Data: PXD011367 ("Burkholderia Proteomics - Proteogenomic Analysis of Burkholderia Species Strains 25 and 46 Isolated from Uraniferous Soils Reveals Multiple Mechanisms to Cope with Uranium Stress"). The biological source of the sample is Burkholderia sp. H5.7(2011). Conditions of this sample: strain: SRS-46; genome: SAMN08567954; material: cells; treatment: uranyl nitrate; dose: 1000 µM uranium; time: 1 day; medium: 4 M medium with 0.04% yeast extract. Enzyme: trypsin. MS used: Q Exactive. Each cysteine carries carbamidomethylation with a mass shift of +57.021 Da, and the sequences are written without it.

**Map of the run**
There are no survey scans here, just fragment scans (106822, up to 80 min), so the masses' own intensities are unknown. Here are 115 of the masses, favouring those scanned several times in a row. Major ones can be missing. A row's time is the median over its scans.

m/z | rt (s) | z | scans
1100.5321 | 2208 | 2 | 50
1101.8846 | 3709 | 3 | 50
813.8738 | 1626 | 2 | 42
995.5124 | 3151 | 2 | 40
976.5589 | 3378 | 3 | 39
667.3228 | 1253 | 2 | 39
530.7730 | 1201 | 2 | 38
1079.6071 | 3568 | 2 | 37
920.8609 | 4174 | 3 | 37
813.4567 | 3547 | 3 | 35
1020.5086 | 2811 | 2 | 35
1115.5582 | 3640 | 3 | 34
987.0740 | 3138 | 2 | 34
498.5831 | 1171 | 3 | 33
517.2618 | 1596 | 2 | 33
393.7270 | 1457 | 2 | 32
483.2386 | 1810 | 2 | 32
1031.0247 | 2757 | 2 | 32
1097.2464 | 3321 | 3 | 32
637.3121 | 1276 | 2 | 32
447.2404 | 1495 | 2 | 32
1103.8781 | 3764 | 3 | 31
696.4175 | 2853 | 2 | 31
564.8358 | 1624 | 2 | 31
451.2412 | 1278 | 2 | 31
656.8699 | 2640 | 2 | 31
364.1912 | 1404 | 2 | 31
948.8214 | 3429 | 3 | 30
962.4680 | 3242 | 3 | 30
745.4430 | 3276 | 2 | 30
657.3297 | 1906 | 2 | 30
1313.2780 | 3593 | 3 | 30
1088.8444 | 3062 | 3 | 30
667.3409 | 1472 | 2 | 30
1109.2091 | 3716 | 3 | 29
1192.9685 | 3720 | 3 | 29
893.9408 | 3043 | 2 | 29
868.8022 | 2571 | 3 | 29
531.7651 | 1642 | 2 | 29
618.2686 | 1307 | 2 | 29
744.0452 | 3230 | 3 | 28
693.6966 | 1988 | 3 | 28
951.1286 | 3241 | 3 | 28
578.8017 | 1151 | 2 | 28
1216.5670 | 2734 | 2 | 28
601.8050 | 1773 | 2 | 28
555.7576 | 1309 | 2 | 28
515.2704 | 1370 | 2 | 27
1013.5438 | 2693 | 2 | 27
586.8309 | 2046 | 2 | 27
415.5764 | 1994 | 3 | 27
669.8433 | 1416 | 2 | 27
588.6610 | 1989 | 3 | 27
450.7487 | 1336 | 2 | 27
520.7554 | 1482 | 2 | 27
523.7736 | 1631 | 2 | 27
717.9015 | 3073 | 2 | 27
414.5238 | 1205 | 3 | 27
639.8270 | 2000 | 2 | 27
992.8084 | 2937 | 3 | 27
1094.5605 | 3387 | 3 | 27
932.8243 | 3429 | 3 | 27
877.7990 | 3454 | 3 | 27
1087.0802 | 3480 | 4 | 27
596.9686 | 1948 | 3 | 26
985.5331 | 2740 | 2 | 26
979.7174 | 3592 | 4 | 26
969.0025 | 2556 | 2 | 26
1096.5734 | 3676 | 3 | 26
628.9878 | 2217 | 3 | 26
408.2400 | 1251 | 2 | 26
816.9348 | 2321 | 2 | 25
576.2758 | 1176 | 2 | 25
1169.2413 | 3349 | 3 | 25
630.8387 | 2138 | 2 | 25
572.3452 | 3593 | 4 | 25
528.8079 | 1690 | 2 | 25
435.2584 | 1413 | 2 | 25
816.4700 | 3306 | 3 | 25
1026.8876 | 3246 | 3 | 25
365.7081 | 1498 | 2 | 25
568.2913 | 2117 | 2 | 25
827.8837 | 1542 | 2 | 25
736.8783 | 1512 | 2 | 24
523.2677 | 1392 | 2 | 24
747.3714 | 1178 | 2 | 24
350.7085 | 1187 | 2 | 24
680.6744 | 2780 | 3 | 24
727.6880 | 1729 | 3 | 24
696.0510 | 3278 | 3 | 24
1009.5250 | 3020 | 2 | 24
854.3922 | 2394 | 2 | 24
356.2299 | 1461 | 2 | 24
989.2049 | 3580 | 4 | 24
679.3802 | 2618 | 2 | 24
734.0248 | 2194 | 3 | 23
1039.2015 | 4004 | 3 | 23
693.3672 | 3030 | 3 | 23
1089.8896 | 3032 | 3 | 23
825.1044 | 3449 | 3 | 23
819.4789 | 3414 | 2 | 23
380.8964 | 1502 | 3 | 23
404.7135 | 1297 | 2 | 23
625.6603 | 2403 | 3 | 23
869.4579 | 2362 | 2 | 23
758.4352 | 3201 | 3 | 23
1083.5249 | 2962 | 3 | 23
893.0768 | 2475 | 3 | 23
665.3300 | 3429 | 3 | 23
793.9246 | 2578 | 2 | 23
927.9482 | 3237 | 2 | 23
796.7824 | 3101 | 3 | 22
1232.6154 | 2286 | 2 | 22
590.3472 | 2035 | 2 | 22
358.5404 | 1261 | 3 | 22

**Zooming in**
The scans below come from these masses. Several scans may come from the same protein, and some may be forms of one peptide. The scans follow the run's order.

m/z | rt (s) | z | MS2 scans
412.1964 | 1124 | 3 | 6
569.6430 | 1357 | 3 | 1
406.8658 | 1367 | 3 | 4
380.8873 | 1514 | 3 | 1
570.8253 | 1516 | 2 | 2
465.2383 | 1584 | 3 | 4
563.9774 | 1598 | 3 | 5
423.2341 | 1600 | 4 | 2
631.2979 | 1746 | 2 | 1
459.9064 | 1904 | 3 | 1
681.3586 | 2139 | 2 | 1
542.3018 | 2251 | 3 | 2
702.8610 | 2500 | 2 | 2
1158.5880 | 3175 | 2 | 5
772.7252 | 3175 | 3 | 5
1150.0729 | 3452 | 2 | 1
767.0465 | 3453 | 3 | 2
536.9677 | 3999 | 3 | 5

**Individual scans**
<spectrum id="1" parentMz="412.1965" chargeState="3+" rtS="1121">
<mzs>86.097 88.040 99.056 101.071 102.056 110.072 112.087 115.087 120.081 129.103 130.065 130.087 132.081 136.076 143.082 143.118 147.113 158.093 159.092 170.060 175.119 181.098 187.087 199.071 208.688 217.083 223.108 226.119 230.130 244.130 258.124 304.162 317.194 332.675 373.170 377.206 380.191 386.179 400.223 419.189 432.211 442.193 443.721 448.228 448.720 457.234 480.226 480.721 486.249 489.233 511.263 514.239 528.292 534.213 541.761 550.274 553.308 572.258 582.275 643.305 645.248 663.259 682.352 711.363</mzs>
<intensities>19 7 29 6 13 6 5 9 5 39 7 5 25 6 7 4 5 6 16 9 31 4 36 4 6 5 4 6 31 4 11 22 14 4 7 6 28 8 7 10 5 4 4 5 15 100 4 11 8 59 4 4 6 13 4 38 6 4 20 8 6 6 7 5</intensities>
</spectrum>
Peak identities: 88.040 = imm(D), 101.071 = imm(Q), 112.087 = imm(R-NH3), 158.093 = y1-NH3, 159.092 = imm(W), 175.119 = y1, 230.130 = a2, 258.124 = b2, 317.194 = y3, 386.179 = b6^2, 432.211 = y7^2, 457.234 = y8-CH4SO^2, 480.226 = y8-H2O^2, 480.721 = y8-NH3^2, 489.233 = y8^2, 514.239 = internal NRDQ, 528.292 = y5-CH4SO, 550.274 = y9-CH4SO^2, 572.258 = internal WNRD, 582.275 = y9^2
Sequences that fit:
#1 AWNRDQM(+15.99)AAR | confident, 99%
Protein: Succinyl-CoA--3-ketoacid-CoA transferase (WI38_21610, A0A102LKU0, Burkholderia ubonensis)
Apparently also in the isolation window: DKEISEDDER, charge 3, m/z 412.52; its peaks: 244.130 = b2, 304.162 = y2, 373.170 = b3, 419.189 = y3, 534.213 = y4, 663.259 = y5

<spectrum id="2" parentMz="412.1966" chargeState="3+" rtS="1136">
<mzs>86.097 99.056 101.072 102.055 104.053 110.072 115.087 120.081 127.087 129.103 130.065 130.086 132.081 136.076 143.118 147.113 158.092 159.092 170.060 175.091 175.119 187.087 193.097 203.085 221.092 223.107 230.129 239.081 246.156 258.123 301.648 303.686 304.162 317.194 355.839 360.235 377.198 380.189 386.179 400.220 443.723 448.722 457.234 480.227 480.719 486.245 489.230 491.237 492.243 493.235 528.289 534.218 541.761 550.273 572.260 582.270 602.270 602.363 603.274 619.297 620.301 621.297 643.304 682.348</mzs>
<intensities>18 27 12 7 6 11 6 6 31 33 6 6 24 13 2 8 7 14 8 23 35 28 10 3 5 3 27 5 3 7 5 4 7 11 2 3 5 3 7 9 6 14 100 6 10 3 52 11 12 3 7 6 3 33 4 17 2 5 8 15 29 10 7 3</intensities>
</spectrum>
The same precursor as scan 1 and at about the same time. The peaks in common include scan 1's b2, b6^2, y1, y3, y8^2 and y9^2.
Peak identities: 101.072 = imm(Q), 104.053 = imm(M), 158.092 = y1-NH3, 159.092 = imm(W), 175.119 = y1, 230.129 = a2, 246.156 = y2, 258.123 = b2, 317.194 = y3, 386.179 = b6^2, 457.234 = y8-CH4SO^2, 480.227 = y8-H2O^2, 480.719 = y8-NH3^2, 489.230 = y8^2, 528.289 = y5-CH4SO, 550.273 = y9-CH4SO^2, 572.260 = internal WNRD, 582.270 = y9^2, 643.304 = b5
Sequences that fit:
#1 AWNRDQM(+15.99)AAR | confident, 99%
Protein: Succinyl-CoA--3-ketoacid-CoA transferase (WI38_21610, A0A102LKU0, Burkholderia ubonensis)

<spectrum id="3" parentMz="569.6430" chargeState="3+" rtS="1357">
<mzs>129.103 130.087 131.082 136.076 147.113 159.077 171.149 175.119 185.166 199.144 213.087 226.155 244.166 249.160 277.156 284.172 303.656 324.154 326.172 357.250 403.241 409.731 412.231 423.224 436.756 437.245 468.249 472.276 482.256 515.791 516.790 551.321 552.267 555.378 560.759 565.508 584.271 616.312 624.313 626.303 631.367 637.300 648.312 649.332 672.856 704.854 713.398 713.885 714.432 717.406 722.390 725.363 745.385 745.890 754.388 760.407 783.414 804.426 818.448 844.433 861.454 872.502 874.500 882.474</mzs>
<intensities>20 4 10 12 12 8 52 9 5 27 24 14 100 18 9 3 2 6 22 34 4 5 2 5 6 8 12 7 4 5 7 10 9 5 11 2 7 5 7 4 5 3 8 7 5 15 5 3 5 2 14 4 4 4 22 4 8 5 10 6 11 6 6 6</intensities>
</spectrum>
Peak identities: 129.103 = y1-H2O, 130.087 = y1-NH3, 147.113 = y1, 171.149 = a2, 199.144 = b2, 284.172 = y2, 412.231 = y3, 616.312 = y11-CH4SO^2, 648.312 = y11^2, 672.856 = y12-CH4SO^2, 704.854 = y12^2, 722.390 = y13-CH4SO^2, 745.385 = y13-H2O^2, 745.890 = y13-H2O^2+i, 754.388 = y13^2, 783.414 = y7, 882.474 = y8
Sequences that fit:
#1 VVVLM(+15.99)EHVAKGDQHK isolated at M+1 | probable, 90%
#2 VVVLMEH(+15.99)VAKGDQHK isolated at M+1 | unlikely, 5%
Protein: Succinyl-CoA--3-ketoacid-CoA transferase (WI38_21610, A0A102LKU0, Burkholderia ubonensis)

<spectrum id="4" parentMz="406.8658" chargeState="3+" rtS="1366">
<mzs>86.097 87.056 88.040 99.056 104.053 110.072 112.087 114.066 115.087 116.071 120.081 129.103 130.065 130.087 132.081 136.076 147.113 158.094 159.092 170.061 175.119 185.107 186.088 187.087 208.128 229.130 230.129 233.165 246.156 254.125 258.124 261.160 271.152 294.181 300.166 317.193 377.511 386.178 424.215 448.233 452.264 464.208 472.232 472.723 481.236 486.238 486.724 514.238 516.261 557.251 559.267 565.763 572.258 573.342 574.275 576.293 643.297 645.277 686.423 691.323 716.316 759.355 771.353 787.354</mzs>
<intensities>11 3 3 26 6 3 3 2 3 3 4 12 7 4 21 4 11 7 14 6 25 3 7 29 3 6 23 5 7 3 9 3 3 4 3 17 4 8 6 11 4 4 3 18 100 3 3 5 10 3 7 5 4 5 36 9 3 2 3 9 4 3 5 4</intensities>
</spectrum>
Against scan 1, the neutral mass is about 15.99 Da lighter. The peaks in common include scan 1's b2, b6^2, y1 and y3. Shifted by that mass, divided by the ion's charge: scan 1's y7^2 to 424.215, y8^2 to 481.236, y9^2 to 574.275.
Peak identities: 87.056 = imm(N), 88.040 = imm(D), 104.053 = imm(M), 112.087 = imm(R-NH3), 158.094 = y1-NH3, 159.092 = imm(W), 175.119 = y1, 229.130 = y2-NH3, 230.129 = a2, 246.156 = y2, 258.124 = b2, 271.152 = internal NR, 300.166 = y3-NH3, 317.193 = y3, 386.178 = b6^2, 424.215 = y7^2, 448.233 = y4, 472.232 = y8-H2O^2, 472.723 = y8-NH3^2, 481.236 = y8^2, 514.238 = internal NRDQ, 559.267 = y5-NH3, 565.763 = y9-NH3^2, 572.258 = internal WNRD, 574.275 = y9^2, 576.293 = y5, 643.297 = b5, 691.323 = y6, 771.353 = b6
Sequences that fit:
#1 AWNRDQMAAR | confident, 99%
Protein: Succinyl-CoA--3-ketoacid-CoA transferase (WI38_21610, A0A102LKU0, Burkholderia ubonensis)

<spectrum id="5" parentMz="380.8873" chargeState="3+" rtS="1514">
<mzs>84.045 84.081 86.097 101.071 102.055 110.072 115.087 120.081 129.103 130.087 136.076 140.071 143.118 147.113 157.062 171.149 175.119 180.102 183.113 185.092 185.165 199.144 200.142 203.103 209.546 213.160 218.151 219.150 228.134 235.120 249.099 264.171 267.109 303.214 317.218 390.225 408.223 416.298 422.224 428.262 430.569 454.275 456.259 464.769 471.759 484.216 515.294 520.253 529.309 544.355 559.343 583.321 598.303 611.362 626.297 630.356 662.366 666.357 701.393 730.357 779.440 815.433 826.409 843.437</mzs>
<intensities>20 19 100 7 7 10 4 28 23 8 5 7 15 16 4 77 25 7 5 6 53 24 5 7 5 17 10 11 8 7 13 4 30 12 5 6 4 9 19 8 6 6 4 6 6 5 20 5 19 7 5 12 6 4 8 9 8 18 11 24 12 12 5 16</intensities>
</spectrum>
Peak identities: 84.045 = imm(E-H2O), 84.081 = imm(K-NH3), 86.097 = imm(L/I), 102.055 = imm(E), 110.072 = imm(H), 129.103 = y1-H2O, 130.087 = y1-NH3, 147.113 = y1, 171.149 = a2, 199.144 = b2, 218.151 = y2, 317.218 = y3, 390.225 = y7-CH4SO^2, 422.224 = y7^2, 454.275 = y4, 471.759 = y8^2, 583.321 = y5, 666.357 = y6-CH4SO, 730.357 = y6, 779.440 = y7-CH4SO, 826.409 = y7-NH3, 843.437 = y7
Sequences that fit:
#1 VVVLM(+15.99)EHVAK | confident, 99%
Protein: Succinyl-CoA--3-ketoacid-CoA transferase (WI38_21610, A0A102LKU0, Burkholderia ubonensis)
Apparently also in the isolation window: IVLNATPEKR, charge 3, m/z 380.90; its peaks: 175.119 = y1, 213.160 = b2, 303.214 = y2, 529.309 = y4, 630.356 = y5, 701.393 = y6, 815.433 = y7

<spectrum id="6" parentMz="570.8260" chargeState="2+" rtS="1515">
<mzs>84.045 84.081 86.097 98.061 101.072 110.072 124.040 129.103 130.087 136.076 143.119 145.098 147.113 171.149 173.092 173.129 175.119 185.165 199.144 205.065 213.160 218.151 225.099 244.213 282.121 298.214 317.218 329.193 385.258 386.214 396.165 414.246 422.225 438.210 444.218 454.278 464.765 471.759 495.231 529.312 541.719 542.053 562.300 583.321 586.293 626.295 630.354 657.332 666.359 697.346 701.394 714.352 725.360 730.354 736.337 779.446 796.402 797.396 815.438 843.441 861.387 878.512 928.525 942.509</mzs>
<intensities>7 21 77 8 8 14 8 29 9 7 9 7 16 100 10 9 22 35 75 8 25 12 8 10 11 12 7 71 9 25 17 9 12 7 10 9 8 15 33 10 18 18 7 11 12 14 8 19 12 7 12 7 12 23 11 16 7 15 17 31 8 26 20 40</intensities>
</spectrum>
Same neutral mass as scan 5, at another charge and at about the same time. The peaks in common include that scan's y2, y3, y4, y5, y6, y7, y7^2 and y8^2.
Peak identities: 84.045 = imm(E-H2O), 84.081 = imm(K-NH3), 86.097 = imm(L/I), 110.072 = imm(H), 129.103 = y1-H2O, 130.087 = y1-NH3, 147.113 = y1, 171.149 = a2, 199.144 = b2, 218.151 = y2, 298.214 = b3, 317.218 = y3, 422.225 = y7^2, 454.278 = y4, 471.759 = y8^2, 583.321 = y5, 666.359 = y6-CH4SO, 730.354 = y6, 779.446 = y7-CH4SO, 843.441 = y7, 878.512 = y8-CH4SO, 942.509 = y8
Sequences that fit:
#1 VVVLM(+15.99)EHVAK | confident, 99%
Protein: Succinyl-CoA--3-ketoacid-CoA transferase (WI38_21610, A0A102LKU0, Burkholderia ubonensis)
Apparently also in the isolation window: IVLNATPEKR, charge 2, m/z 570.84; its peaks: 175.119 = y1, 213.160 = b2, 529.312 = y4, 630.354 = y5, 701.394 = y6, 815.438 = y7, 928.525 = y8

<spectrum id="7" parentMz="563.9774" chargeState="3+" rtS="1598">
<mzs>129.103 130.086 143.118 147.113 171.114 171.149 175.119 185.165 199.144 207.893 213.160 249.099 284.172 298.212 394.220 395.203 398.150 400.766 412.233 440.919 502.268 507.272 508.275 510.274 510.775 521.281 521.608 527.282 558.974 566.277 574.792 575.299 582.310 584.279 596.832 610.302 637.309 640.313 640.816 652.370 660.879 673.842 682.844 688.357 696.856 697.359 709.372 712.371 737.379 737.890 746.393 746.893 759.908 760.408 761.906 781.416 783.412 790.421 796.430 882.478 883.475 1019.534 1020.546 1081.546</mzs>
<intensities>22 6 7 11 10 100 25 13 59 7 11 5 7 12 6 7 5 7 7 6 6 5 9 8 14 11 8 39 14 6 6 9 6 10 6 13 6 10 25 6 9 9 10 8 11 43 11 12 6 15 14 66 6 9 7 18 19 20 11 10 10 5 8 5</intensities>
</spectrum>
Against scan 5, the neutral mass is about 549.27 Da heavier. Recurring here: scan 5's b2 and y1. Moved by the same mass, divided by the ion's charge: that scan's y7^2 to 696.856 (y12^2 here), y8^2 to 746.393 (y13^2 here).
Peak identities: 129.103 = y1-H2O, 130.086 = y1-NH3, 143.118 = internal VA-CO, 147.113 = y1, 171.114 = internal VA, 171.149 = a2, 185.165 = internal VL-CO, 199.144 = b2, 213.160 = internal VL, 284.172 = y2, 298.212 = b3, 394.220 = y3-H2O, 395.203 = y3-NH3, 398.150 = internal MEH, 412.233 = y3, 510.274 = y9^2, 574.792 = y10^2, 584.279 = y5, 640.313 = y11^2, 696.856 = y12^2, 712.371 = y6, 737.379 = y13-H2O^2, 746.393 = y13^2, 783.412 = y7, 790.421 = b7-H2O, 882.478 = y8, 883.475 = y8+i, 1019.534 = y9
Sequences that fit:
#1 VVVLMEHVAKGDQHK | confident, 99%
Protein: Succinyl-CoA--3-ketoacid-CoA transferase (WI38_21610, A0A102LKU0, Burkholderia ubonensis)

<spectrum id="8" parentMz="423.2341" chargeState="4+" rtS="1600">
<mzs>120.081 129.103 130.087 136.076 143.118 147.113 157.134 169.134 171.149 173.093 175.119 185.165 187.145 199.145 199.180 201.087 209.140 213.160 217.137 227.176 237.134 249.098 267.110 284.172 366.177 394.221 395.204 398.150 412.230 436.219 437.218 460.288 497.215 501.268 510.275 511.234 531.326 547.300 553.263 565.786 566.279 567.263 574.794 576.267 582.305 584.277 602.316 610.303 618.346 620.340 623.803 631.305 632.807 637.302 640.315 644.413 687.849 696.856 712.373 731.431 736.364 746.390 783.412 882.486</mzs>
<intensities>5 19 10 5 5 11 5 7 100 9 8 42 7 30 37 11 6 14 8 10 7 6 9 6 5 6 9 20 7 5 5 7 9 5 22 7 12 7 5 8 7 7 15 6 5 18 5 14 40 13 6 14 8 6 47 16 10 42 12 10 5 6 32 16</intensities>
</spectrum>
Same neutral mass as scan 7, in a different charge state and at about the same time. Shared peaks include that scan's y6, y7, y8, y9^2, y10^2, y11^2, y12^2 and y13^2.
Peak identities: 129.103 = y1-H2O, 130.087 = y1-NH3, 147.113 = y1, 171.149 = a2, 185.165 = internal VL-CO, 199.145 = b2, 209.140 = internal HV-CO, 213.160 = internal VL, 237.134 = internal HV, 249.098 = internal EH-H2O, 267.110 = internal EH, 284.172 = y2, 366.177 = internal EHV, 394.221 = y3-H2O, 395.204 = y3-NH3, 398.150 = internal MEH, 412.230 = y3, 437.218 = internal EHVA, 497.215 = internal MEHV, 501.268 = y9-H2O^2, 510.275 = y9^2, 511.234 = internal LMEH, 565.786 = y10-H2O^2, 574.794 = y10^2, 584.277 = y5, 631.305 = y11-H2O^2, 640.315 = y11^2, 687.849 = y12-H2O^2, 696.856 = y12^2, 712.373 = y6, 746.390 = y13^2, 783.412 = y7, 882.486 = y8
Sequences that fit:
#1 VVVLMEHVAKGDQHK | confident, 99%
Protein: Succinyl-CoA--3-ketoacid-CoA transferase (WI38_21610, A0A102LKU0, Burkholderia ubonensis)

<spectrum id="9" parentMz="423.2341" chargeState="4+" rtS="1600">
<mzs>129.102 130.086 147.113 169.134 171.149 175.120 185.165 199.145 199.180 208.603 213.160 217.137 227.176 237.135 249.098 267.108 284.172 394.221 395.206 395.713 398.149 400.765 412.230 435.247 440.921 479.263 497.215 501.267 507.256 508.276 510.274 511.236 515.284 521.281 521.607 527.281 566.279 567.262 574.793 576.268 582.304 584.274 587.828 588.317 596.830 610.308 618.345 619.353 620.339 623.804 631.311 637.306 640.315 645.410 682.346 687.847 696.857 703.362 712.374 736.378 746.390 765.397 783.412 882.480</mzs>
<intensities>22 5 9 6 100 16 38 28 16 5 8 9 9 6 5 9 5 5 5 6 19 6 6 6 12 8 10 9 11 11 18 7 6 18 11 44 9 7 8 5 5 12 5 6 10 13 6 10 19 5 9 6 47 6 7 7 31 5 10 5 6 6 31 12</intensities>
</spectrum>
Same precursor as scan 8 and at about the same time. The peaks in common include scan 8's y6, y7, y8, y9^2, y10^2, y11^2, y12^2 and y13^2.
Peak identities: 129.102 = y1-H2O, 130.086 = y1-NH3, 147.113 = y1, 171.149 = a2, 185.165 = internal VL-CO, 199.145 = b2, 213.160 = internal VL, 237.135 = internal HV, 249.098 = internal EH-H2O, 267.108 = internal EH, 284.172 = y2, 394.221 = y3-H2O, 395.206 = y3-NH3, 398.149 = internal MEH, 412.230 = y3, 497.215 = internal MEHV, 501.267 = y9-H2O^2, 510.274 = y9^2, 511.236 = internal LMEH, 574.793 = y10^2, 584.274 = y5, 631.311 = y11-H2O^2, 640.315 = y11^2, 687.847 = y12-H2O^2, 696.857 = y12^2, 712.374 = y6, 746.390 = y13^2, 765.397 = y7-H2O, 783.412 = y7, 882.480 = y8
Sequences that fit:
#1 VVVLMEHVAKGDQHK | confident, 99%
Protein: Succinyl-CoA--3-ketoacid-CoA transferase (WI38_21610, A0A102LKU0, Burkholderia ubonensis)

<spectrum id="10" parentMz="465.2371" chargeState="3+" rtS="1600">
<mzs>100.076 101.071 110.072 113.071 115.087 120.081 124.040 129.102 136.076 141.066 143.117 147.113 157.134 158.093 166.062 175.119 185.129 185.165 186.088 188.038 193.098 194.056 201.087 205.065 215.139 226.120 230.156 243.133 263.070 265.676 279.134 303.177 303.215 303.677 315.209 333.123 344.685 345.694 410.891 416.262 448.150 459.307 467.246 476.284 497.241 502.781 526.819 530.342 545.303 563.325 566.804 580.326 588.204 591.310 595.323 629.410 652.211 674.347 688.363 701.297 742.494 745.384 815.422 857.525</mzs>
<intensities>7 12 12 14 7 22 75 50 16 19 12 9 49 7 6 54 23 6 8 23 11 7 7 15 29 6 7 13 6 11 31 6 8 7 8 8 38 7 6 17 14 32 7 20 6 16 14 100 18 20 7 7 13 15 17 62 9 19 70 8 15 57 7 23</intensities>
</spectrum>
Peak identities: 141.066 = b2-CH4SO, 158.093 = y1-NH3, 175.119 = y1, 186.088 = internal GGA, 205.065 = b2, 230.156 = y4^2, 265.676 = y5^2, 303.215 = y2, 315.209 = y6^2, 333.123 = internal M(+15.99)GGA, 459.307 = y4, 502.781 = y9^2, 530.342 = y5, 563.325 = y12-CH4SO^2, 595.323 = y12^2, 629.410 = y6, 652.211 = b7, 701.297 = b8-CH4SO, 742.494 = y7, 857.525 = y8
Sequences that fit:
#1 GM(+15.99)GGAM(+15.99)DLVAGVKR | confident, 99%
Protein: Succinyl-CoA--3-ketoacid-CoA transferase (WI38_21610, A0A102LKU0, Burkholderia ubonensis)

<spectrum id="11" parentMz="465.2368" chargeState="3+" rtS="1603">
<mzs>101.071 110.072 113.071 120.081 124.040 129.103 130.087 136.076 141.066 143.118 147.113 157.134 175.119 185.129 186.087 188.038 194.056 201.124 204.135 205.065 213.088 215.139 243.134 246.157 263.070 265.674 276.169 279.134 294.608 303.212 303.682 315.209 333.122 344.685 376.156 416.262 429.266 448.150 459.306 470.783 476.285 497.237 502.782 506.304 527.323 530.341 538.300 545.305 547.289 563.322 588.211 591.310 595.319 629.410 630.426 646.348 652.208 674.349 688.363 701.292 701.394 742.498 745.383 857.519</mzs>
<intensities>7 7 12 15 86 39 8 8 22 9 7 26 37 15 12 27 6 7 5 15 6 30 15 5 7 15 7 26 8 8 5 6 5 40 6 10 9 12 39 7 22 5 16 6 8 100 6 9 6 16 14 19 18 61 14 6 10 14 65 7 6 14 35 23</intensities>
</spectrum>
Same precursor as scan 10 and at about the same time. Shared peaks include that scan's y5, y5^2, y6, y6^2, y7, y8, y9^2 and y12^2.
Peak identities: 141.066 = b2-CH4SO, 175.119 = y1, 186.087 = internal GGA, 205.065 = b2, 265.674 = y5^2, 303.212 = y2, 315.209 = y6^2, 333.122 = internal M(+15.99)GGA, 376.156 = internal M(+15.99)DL, 429.266 = y8^2, 459.306 = y4, 470.783 = y9-CH4SO^2, 502.782 = y9^2, 506.304 = y10-CH4SO^2, 530.341 = y5, 538.300 = y10^2, 563.322 = y12-CH4SO^2, 588.211 = b7-CH4SO, 595.319 = y12^2, 629.410 = y6, 652.208 = b7, 701.292 = b8-CH4SO, 742.498 = y7, 857.519 = y8
Sequences that fit:
#1 GM(+15.99)GGAM(+15.99)DLVAGVKR | confident, 99%
Protein: Succinyl-CoA--3-ketoacid-CoA transferase (WI38_21610, A0A102LKU0, Burkholderia ubonensis)

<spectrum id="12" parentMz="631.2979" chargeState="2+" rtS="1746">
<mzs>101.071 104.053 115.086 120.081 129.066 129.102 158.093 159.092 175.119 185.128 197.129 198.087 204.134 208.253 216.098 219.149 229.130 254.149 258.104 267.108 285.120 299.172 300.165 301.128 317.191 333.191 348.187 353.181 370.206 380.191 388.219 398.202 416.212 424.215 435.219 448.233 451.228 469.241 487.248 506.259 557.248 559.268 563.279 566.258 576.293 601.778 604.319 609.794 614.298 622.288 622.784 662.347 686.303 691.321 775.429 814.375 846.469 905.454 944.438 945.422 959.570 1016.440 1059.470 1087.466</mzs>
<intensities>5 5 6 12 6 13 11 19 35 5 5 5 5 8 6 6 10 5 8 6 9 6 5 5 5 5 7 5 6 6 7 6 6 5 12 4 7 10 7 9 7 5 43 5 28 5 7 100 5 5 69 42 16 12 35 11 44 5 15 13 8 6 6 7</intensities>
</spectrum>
Compared with scan 4, the neutral mass is about 43.01 Da heavier. Shared peaks include that scan's y1, y3, y4, y5, y6 and y7^2. Moved by the same mass: that scan's b2 to 301.128, b5 to 686.303.
Peak identities: 101.071 = imm(Q), 104.053 = imm(M), 158.093 = y1-NH3, 159.092 = imm(W), 175.119 = y1, 229.130 = y2-NH3, 300.165 = y3-NH3, 301.128 = b2, 317.191 = y3, 424.215 = y7^2, 448.233 = y4, 559.268 = y5-NH3, 576.293 = y5, 622.288 = prec-H2O^2, 622.784 = prec-NH3^2, 686.303 = b5, 691.321 = y6, 944.438 = y8-NH3, 1016.440 = b8, 1087.466 = b9
Sequences that fit:
#1 (+43.01)-AWNRDQMAAR | likely, 80%
Protein: Succinyl-CoA--3-ketoacid-CoA transferase (WI38_21610, A0A102LKU0, Burkholderia ubonensis), if the peptide is right

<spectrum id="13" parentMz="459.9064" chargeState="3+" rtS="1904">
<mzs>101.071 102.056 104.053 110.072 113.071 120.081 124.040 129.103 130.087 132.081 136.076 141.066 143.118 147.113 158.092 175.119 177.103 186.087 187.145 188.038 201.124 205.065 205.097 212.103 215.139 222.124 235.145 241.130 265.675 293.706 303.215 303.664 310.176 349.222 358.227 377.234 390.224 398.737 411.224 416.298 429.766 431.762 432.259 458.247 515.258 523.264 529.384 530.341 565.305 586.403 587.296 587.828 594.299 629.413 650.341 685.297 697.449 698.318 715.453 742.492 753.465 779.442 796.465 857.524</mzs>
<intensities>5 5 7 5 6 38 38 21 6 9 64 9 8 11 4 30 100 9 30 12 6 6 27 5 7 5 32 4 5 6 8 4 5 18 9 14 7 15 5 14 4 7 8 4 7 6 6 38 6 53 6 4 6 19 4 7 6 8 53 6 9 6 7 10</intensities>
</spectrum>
Relative to scan 11, this peptide measures about 15.99 Da lighter. The peaks in common include that scan's b2, y1, y2, y5, y5^2, y6, y7 and y8.
Peak identities: 104.053 = imm(M), 141.066 = b2-CH4SO, 158.092 = y1-NH3, 175.119 = y1, 205.065 = b2, 265.675 = y5^2, 303.215 = y2, 530.341 = y5, 629.413 = y6, 685.297 = b8-CH4SO, 742.492 = y7, 857.524 = y8
Sequences that fit:
#1 GM(+15.99)GGAMDLVAGVKR | probable, 85%
Protein: Succinyl-CoA--3-ketoacid-CoA transferase (WI38_21610, A0A102LKU0, Burkholderia ubonensis)

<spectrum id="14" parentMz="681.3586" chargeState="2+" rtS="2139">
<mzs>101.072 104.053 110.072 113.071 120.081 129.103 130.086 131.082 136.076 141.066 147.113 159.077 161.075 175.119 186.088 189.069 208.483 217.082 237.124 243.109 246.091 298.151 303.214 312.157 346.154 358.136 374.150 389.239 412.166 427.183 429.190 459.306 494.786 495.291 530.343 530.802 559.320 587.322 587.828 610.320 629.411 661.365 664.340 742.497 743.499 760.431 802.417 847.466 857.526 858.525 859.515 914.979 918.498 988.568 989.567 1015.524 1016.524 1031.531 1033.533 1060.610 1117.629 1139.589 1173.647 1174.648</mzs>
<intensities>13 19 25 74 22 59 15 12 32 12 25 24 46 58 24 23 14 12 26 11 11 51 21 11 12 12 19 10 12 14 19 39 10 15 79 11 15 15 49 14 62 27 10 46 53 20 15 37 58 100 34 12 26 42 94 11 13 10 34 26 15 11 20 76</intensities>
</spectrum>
Against scan 13, the neutral mass is about 15.99 Da lighter. The peaks in common include scan 13's y1, y2, y5, y6, y7 and y8. Shifted by that mass: that scan's b2 to 189.069.
Peak identities: 104.053 = imm(M), 161.075 = a2, 175.119 = y1, 186.088 = internal GGA, 189.069 = b2, 246.091 = b3, 303.214 = y2, 346.154 = a5, 374.150 = b5, 459.306 = y4, 494.786 = y9^2, 530.343 = y5, 587.322 = y12^2, 629.411 = y6, 742.497 = y7, 857.526 = y8, 988.568 = y9, 1173.647 = y12
Sequences that fit:
#1 GMGGAMDLVAGVKR | confident, 99%
Protein: Succinyl-CoA--3-ketoacid-CoA transferase (WI38_21610, A0A102LKU0, Burkholderia ubonensis)
Apparently also in the isolation window: ESIDASVNATLSR, charge 2, m/z 681.85; its peaks: 217.082 = b2, 661.365 = y6, 760.431 = y7, 847.466 = y8, 918.498 = y9, 1033.533 = y10

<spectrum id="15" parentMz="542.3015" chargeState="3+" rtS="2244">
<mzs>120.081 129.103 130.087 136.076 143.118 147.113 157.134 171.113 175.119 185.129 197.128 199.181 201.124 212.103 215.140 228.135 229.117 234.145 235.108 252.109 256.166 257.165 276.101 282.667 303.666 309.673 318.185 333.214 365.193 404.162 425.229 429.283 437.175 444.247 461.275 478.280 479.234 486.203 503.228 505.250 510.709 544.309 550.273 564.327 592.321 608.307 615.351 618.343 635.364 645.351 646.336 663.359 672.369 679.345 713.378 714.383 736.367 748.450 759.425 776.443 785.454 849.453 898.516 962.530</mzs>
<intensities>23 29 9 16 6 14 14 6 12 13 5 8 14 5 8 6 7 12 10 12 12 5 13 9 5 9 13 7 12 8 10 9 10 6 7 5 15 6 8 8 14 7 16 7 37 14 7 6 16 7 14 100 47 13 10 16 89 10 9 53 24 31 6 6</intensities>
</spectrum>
Peak identities: 129.103 = y1-H2O, 130.087 = y1-NH3, 143.118 = internal LG-CO, 147.113 = y1, 157.134 = internal LA-CO, 171.113 = internal LG, 185.129 = internal LA, 228.135 = internal IN, 234.145 = y2, 252.109 = b3, 276.101 = internal M(+15.99)Q, 333.214 = y3, 365.193 = b4, 404.162 = internal GAM(+15.99)Q, 425.229 = y8^2, 444.247 = y4-NH3, 461.275 = y4, 478.280 = internal HINL, 479.234 = b5, 544.309 = y5-CH4SO, 564.327 = a6, 592.321 = b6, 608.307 = y5, 615.351 = y6-CH4SO, 635.364 = a7, 645.351 = b7-H2O, 646.336 = b7-NH3, 663.359 = b7, 672.369 = y7-CH4SO, 679.345 = y6, 736.367 = y7, 748.450 = a8, 776.443 = b8, 785.454 = y8-CH4SO, 849.453 = y8, 962.530 = y9
Sequences that fit:
#1 GGHINLAILGAM(+15.99)QVSK | confident, 99%
Protein: Succinyl-CoA--3-ketoacid-CoA transferase (WI38_21610, A0A102LKU0, Burkholderia ubonensis)

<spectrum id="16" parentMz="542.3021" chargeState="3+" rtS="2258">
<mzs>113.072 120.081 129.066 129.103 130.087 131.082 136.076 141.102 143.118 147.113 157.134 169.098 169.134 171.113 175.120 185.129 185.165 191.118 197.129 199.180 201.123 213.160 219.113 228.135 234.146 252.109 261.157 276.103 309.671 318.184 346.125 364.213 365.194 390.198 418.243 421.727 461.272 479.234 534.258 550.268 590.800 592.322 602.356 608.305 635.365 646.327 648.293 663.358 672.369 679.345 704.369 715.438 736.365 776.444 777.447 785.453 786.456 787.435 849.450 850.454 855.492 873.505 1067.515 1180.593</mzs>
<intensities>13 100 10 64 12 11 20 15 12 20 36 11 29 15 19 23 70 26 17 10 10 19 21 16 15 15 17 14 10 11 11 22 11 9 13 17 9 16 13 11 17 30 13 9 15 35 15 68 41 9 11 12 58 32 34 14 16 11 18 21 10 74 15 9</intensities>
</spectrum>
Same precursor as scan 15 and at about the same time. Shared peaks include that scan's b8, y1, y2, y4, y5, y6, y7 and y8.
Peak identities: 129.103 = y1-H2O, 130.087 = y1-NH3, 147.113 = y1, 234.146 = y2, 252.109 = b3, 276.103 = internal GAM(+15.99), 365.194 = b4, 461.272 = y4, 479.234 = b5, 592.322 = b6, 608.305 = y5, 635.365 = a7, 646.327 = b7-NH3, 663.358 = b7, 672.369 = y7-CH4SO, 679.345 = y6, 736.365 = y7, 776.444 = b8, 785.453 = y8-CH4SO, 849.450 = y8
Sequences that fit:
#1 GGHINLAILGAM(+15.99)QVSK | confident, 99%
Protein: Succinyl-CoA--3-ketoacid-CoA transferase (WI38_21610, A0A102LKU0, Burkholderia ubonensis)

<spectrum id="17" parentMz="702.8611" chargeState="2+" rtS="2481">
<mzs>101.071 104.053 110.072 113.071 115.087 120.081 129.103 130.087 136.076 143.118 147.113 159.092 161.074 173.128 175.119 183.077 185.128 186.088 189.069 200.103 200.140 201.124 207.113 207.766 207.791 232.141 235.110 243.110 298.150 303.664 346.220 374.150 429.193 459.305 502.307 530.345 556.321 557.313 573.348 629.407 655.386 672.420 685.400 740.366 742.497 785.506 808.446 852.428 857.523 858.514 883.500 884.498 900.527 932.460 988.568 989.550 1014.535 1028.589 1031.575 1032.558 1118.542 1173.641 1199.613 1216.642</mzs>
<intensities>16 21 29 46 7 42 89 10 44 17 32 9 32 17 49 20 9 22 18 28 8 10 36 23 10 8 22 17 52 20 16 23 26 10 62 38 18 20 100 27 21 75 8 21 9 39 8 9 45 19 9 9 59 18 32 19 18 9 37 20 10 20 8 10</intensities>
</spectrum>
Against scan 14, the neutral mass is about 43.00 Da heavier. The peaks in common include that scan's b2, b5 and y1. Moved by the same mass: scan 14's y2 to 346.220, y4 to 502.307, y5 to 573.348, y6 to 672.420, y7 to 785.506.
Peak identities: 104.053 = imm(M), 161.074 = a2, 175.119 = y1, 186.088 = internal GGA, 189.069 = b2, 346.220 = y2, 374.150 = b5, 502.307 = y4, 556.321 = y5-NH3, 573.348 = y5, 655.386 = y6-NH3, 672.420 = y6, 785.506 = y7, 883.500 = y8-NH3, 884.498 = y8-NH3+i, 900.527 = y8, 1014.535 = y9-NH3, 1031.575 = y9, 1199.613 = y12-NH3, 1216.642 = y12
Sequences that fit:
#1 GMGGAMDLVAGVK(+43.01)R | probable, 90%
Protein: Succinyl-CoA--3-ketoacid-CoA transferase (WI38_21610, A0A102LKU0, Burkholderia ubonensis)

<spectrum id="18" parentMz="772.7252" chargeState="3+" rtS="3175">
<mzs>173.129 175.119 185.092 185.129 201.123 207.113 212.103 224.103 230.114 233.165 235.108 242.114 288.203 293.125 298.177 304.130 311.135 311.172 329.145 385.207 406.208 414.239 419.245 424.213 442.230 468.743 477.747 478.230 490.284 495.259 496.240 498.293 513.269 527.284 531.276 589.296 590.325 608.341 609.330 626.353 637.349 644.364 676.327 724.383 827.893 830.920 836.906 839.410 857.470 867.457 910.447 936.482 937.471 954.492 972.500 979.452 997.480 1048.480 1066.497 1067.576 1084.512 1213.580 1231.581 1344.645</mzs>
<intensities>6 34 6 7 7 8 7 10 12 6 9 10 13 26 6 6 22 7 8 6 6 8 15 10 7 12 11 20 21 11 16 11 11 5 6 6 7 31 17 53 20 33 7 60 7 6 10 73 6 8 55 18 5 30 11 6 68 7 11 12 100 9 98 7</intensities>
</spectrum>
Peak identities: 173.129 = internal TV-CO, 175.119 = y1, 201.123 = internal TV, 207.113 = internal FS-CO, 212.103 = b2-H2O, 224.103 = internal PGS-H2O, 230.114 = b2, 235.108 = internal FS, 242.114 = internal PGS, 288.203 = y2, 311.172 = b3-H2O, 329.145 = internal PGSS, 419.245 = y3, 442.230 = internal PGSSI, 490.284 = y4, 513.269 = b5-H2O, 531.276 = b5, 589.296 = internal PGSSIF, 626.353 = b6-H2O, 637.349 = y5, 644.364 = b6, 724.383 = y6, 827.893 = y16-H2O^2, 836.906 = y16^2, 839.410 = y7, 867.457 = b9-H2O, 910.447 = y8, 954.492 = b10-H2O, 972.500 = b10, 997.480 = y9, 1066.497 = y10-H2O, 1067.576 = b11-H2O, 1084.512 = y10, 1213.580 = y11-H2O, 1231.581 = y11
Sequences that fit:
#1 QTVTTLPGSSIFSSADSFAMIR | confident, 99%
Protein: Succinyl-CoA--3-ketoacid-CoA transferase (WI38_21610, A0A102LKU0, Burkholderia ubonensis)

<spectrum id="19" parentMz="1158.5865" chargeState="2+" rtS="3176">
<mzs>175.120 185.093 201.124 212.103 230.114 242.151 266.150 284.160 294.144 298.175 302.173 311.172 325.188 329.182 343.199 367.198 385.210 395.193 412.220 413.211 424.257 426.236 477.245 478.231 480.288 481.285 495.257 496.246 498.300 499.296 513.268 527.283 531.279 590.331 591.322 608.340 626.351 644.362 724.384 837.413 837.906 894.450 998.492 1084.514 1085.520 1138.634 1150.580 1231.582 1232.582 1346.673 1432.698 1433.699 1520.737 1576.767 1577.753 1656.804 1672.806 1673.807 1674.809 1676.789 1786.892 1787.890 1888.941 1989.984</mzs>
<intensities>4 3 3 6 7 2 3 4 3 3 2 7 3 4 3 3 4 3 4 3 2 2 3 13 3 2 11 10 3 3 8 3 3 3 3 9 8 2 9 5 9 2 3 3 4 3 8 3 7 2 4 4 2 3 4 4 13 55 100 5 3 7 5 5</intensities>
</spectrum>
Same neutral mass as scan 18, at another charge and at about the same time. Shared peaks include scan 18's b2, b5, b6, y1, y6, y10 and y11.
Peak identities: 175.120 = y1, 212.103 = b2-H2O, 230.114 = b2, 311.172 = b3-H2O, 329.182 = b3, 412.220 = b4-H2O, 513.268 = b5-H2O, 531.279 = b5, 626.351 = b6-H2O, 644.362 = b6, 724.384 = y6, 1084.514 = y10, 1231.582 = y11, 1672.806 = y16
Sequences that fit:
#1 QTVTTLPGSSIFSSADSFAMIR | probable, 90%
Protein: Succinyl-CoA--3-ketoacid-CoA transferase (WI38_21610, A0A102LKU0, Burkholderia ubonensis)

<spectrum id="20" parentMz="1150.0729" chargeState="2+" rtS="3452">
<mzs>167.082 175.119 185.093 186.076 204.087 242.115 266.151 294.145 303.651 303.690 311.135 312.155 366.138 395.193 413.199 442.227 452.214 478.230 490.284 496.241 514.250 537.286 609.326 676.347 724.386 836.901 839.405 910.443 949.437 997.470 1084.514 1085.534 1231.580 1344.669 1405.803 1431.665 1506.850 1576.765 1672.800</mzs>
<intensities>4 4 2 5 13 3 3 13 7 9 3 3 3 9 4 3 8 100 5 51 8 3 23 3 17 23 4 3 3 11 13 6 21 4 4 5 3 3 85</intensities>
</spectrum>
Compared with scan 18, this peptide measures about 17.02 Da lighter. Recurring here: scan 18's y1, y4, y7, y8, y9, y10, y11 and y16^2. Moved by the same mass: scan 18's b5 to 514.250.
Peak identities: 175.119 = y1, 185.093 = a2, 242.115 = internal PGS, 294.145 = b3-H2O, 312.155 = b3, 395.193 = b4-H2O, 413.199 = b4, 442.227 = internal PGSSI, 490.284 = y4, 496.241 = b5-H2O, 514.250 = b5, 609.326 = b6-H2O, 724.386 = b7, 836.901 = y16^2, 839.405 = y7, 910.443 = y8, 997.470 = y9, 1084.514 = y10, 1085.534 = y21-H2O^2, 1231.580 = y11, 1344.669 = y12, 1672.800 = y16
Sequences that fit:
#1 (-17.03)-QTVTTLPGSSIFSSADSFAMIR | confident, 99%
Protein: Succinyl-CoA--3-ketoacid-CoA transferase (WI38_21610, A0A102LKU0, Burkholderia ubonensis)

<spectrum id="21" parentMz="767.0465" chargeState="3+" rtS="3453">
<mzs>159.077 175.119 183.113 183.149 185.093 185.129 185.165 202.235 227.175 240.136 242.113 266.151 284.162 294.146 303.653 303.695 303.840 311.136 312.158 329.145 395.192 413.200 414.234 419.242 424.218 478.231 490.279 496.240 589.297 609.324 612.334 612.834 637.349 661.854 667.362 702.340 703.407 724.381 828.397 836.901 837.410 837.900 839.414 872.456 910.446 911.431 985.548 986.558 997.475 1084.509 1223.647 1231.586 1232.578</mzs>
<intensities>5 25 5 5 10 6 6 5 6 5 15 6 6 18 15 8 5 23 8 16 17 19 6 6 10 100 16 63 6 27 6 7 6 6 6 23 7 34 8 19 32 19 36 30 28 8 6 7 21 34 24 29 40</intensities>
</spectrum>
Same neutral mass as scan 20, in a different charge state and at about the same time. Shared peaks include scan 20's y1, y4, y7, y8, y9, y10, y11 and y16^2.
Peak identities: 159.077 = internal SA, 175.119 = y1, 185.093 = a2, 242.113 = internal PGS, 284.162 = a3, 294.146 = b3-H2O, 312.158 = b3, 329.145 = internal PGSS, 395.192 = b4-H2O, 413.200 = b4, 419.242 = y3, 490.279 = y4, 496.240 = b5-H2O, 589.297 = internal PGSSIF, 609.324 = b6-H2O, 637.349 = y5, 724.381 = b7, 828.397 = y16-NH3^2, 836.901 = y16^2, 837.410 = y16^2+i, 839.414 = y7, 910.446 = y8, 997.475 = y9, 1084.509 = y10, 1231.586 = y11, 1232.578 = y11+i
Sequences that fit:
#1 (-17.03)-QTVTTLPGSSIFSSADSFAMIR | confident, 99%
Protein: Succinyl-CoA--3-ketoacid-CoA transferase (WI38_21610, A0A102LKU0, Burkholderia ubonensis)

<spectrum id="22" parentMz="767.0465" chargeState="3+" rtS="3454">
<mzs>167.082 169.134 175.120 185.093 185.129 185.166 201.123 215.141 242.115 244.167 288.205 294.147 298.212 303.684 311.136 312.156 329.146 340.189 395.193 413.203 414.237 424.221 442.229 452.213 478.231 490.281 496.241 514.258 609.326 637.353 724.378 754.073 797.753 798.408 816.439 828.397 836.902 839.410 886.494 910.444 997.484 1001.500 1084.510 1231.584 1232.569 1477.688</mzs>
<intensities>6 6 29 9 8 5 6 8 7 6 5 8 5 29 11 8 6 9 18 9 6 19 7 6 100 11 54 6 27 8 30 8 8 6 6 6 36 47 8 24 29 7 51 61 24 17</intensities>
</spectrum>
Same precursor as scan 21 and at about the same time. Recurring here: scan 21's y4, y5, y7, y8, y9, y10, y11 and y16^2.
Peak identities: 175.120 = y1, 185.093 = a2, 201.123 = internal TV, 215.141 = internal TL, 242.115 = internal PGS, 288.205 = y2, 294.147 = b3-H2O, 312.156 = b3, 329.146 = internal PGSS, 395.193 = b4-H2O, 413.203 = b4, 442.229 = internal PGSSI, 490.281 = y4, 496.241 = b5-H2O, 514.258 = b5, 609.326 = b6-H2O, 637.353 = y5, 724.378 = b7, 828.397 = y16-NH3^2, 836.902 = y16^2, 839.410 = y7, 910.444 = y8, 997.484 = y9, 1084.510 = y10, 1231.584 = y11
Sequences that fit:
#1 (-17.03)-QTVTTLPGSSIFSSADSFAMIR | confident, 99%
Protein: Succinyl-CoA--3-ketoacid-CoA transferase (WI38_21610, A0A102LKU0, Burkholderia ubonensis)

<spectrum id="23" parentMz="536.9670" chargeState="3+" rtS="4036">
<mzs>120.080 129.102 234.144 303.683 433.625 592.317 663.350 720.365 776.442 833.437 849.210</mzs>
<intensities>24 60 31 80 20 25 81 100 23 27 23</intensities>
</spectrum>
Against scan 15, this peptide measures about 16.00 Da lighter. Recurring here: that scan's b6, b7, b8 and y2. Shifted by that mass: scan 15's y7 to 720.365.
Peak identities: 129.102 = y1-H2O, 234.144 = y2, 592.317 = b6, 663.350 = b7, 720.365 = y7, 776.442 = b8
Sequences that fit:
#1 GGHINLAILGAMQVSK | probable, 90%
Protein: Succinyl-CoA--3-ketoacid-CoA transferase (WI38_21610, A0A102LKU0, Burkholderia ubonensis)

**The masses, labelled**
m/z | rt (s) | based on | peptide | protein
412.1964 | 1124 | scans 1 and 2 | AWNRDQM(+15.99)AAR | Succinyl-CoA--3-ketoacid-CoA transferase (A0A102LKU0)
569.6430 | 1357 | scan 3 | VVVLM(+15.99)EHVAKGDQHK isolated at M+1 (site uncertain) | Succinyl-CoA--3-ketoacid-CoA transferase (A0A102LKU0)
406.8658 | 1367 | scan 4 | AWNRDQMAAR | Succinyl-CoA--3-ketoacid-CoA transferase (A0A102LKU0)
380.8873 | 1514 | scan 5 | VVVLM(+15.99)EHVAK | Succinyl-CoA--3-ketoacid-CoA transferase (A0A102LKU0)
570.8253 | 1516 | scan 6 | VVVLM(+15.99)EHVAK | Succinyl-CoA--3-ketoacid-CoA transferase (A0A102LKU0)
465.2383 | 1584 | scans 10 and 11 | GM(+15.99)GGAM(+15.99)DLVAGVKR | Succinyl-CoA--3-ketoacid-CoA transferase (A0A102LKU0)
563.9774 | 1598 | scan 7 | VVVLMEHVAKGDQHK | Succinyl-CoA--3-ketoacid-CoA transferase (A0A102LKU0)
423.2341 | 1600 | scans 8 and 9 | VVVLMEHVAKGDQHK | Succinyl-CoA--3-ketoacid-CoA transferase (A0A102LKU0)
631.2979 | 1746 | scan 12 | (+43.01)-AWNRDQMAAR (uncertain) | Succinyl-CoA--3-ketoacid-CoA transferase (A0A102LKU0), if the peptide is right
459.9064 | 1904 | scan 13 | GM(+15.99)GGAMDLVAGVKR | Succinyl-CoA--3-ketoacid-CoA transferase (A0A102LKU0)
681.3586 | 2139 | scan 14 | GMGGAMDLVAGVKR | Succinyl-CoA--3-ketoacid-CoA transferase (A0A102LKU0)
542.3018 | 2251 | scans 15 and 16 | GGHINLAILGAM(+15.99)QVSK | Succinyl-CoA--3-ketoacid-CoA transferase (A0A102LKU0)
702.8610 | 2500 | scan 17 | GMGGAMDLVAGVK(+43.01)R | Succinyl-CoA--3-ketoacid-CoA transferase (A0A102LKU0)
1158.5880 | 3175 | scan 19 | QTVTTLPGSSIFSSADSFAMIR | Succinyl-CoA--3-ketoacid-CoA transferase (A0A102LKU0)
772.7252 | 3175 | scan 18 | QTVTTLPGSSIFSSADSFAMIR | Succinyl-CoA--3-ketoacid-CoA transferase (A0A102LKU0)
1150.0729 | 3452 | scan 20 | (-17.03)-QTVTTLPGSSIFSSADSFAMIR | Succinyl-CoA--3-ketoacid-CoA transferase (A0A102LKU0)
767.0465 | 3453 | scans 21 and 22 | (-17.03)-QTVTTLPGSSIFSSADSFAMIR | Succinyl-CoA--3-ketoacid-CoA transferase (A0A102LKU0)
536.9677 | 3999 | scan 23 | GGHINLAILGAMQVSK | Succinyl-CoA--3-ketoacid-CoA transferase (A0A102LKU0)

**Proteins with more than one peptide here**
- Scans 1, 2, 3, 4, 5, 6, 7, 8, 9, 10, 11, 13, 14, 15, 16, 17, 18, 19, 20, 21, 22 and 23: 6 peptides of Succinyl-CoA--3-ketoacid-CoA transferase (WI38_21610, A0A102LKU0, Burkholderia ubonensis). These scans cover residues 2-11, 72-109 and 125-153 of its 213 residues. Scan 12 may belong here too.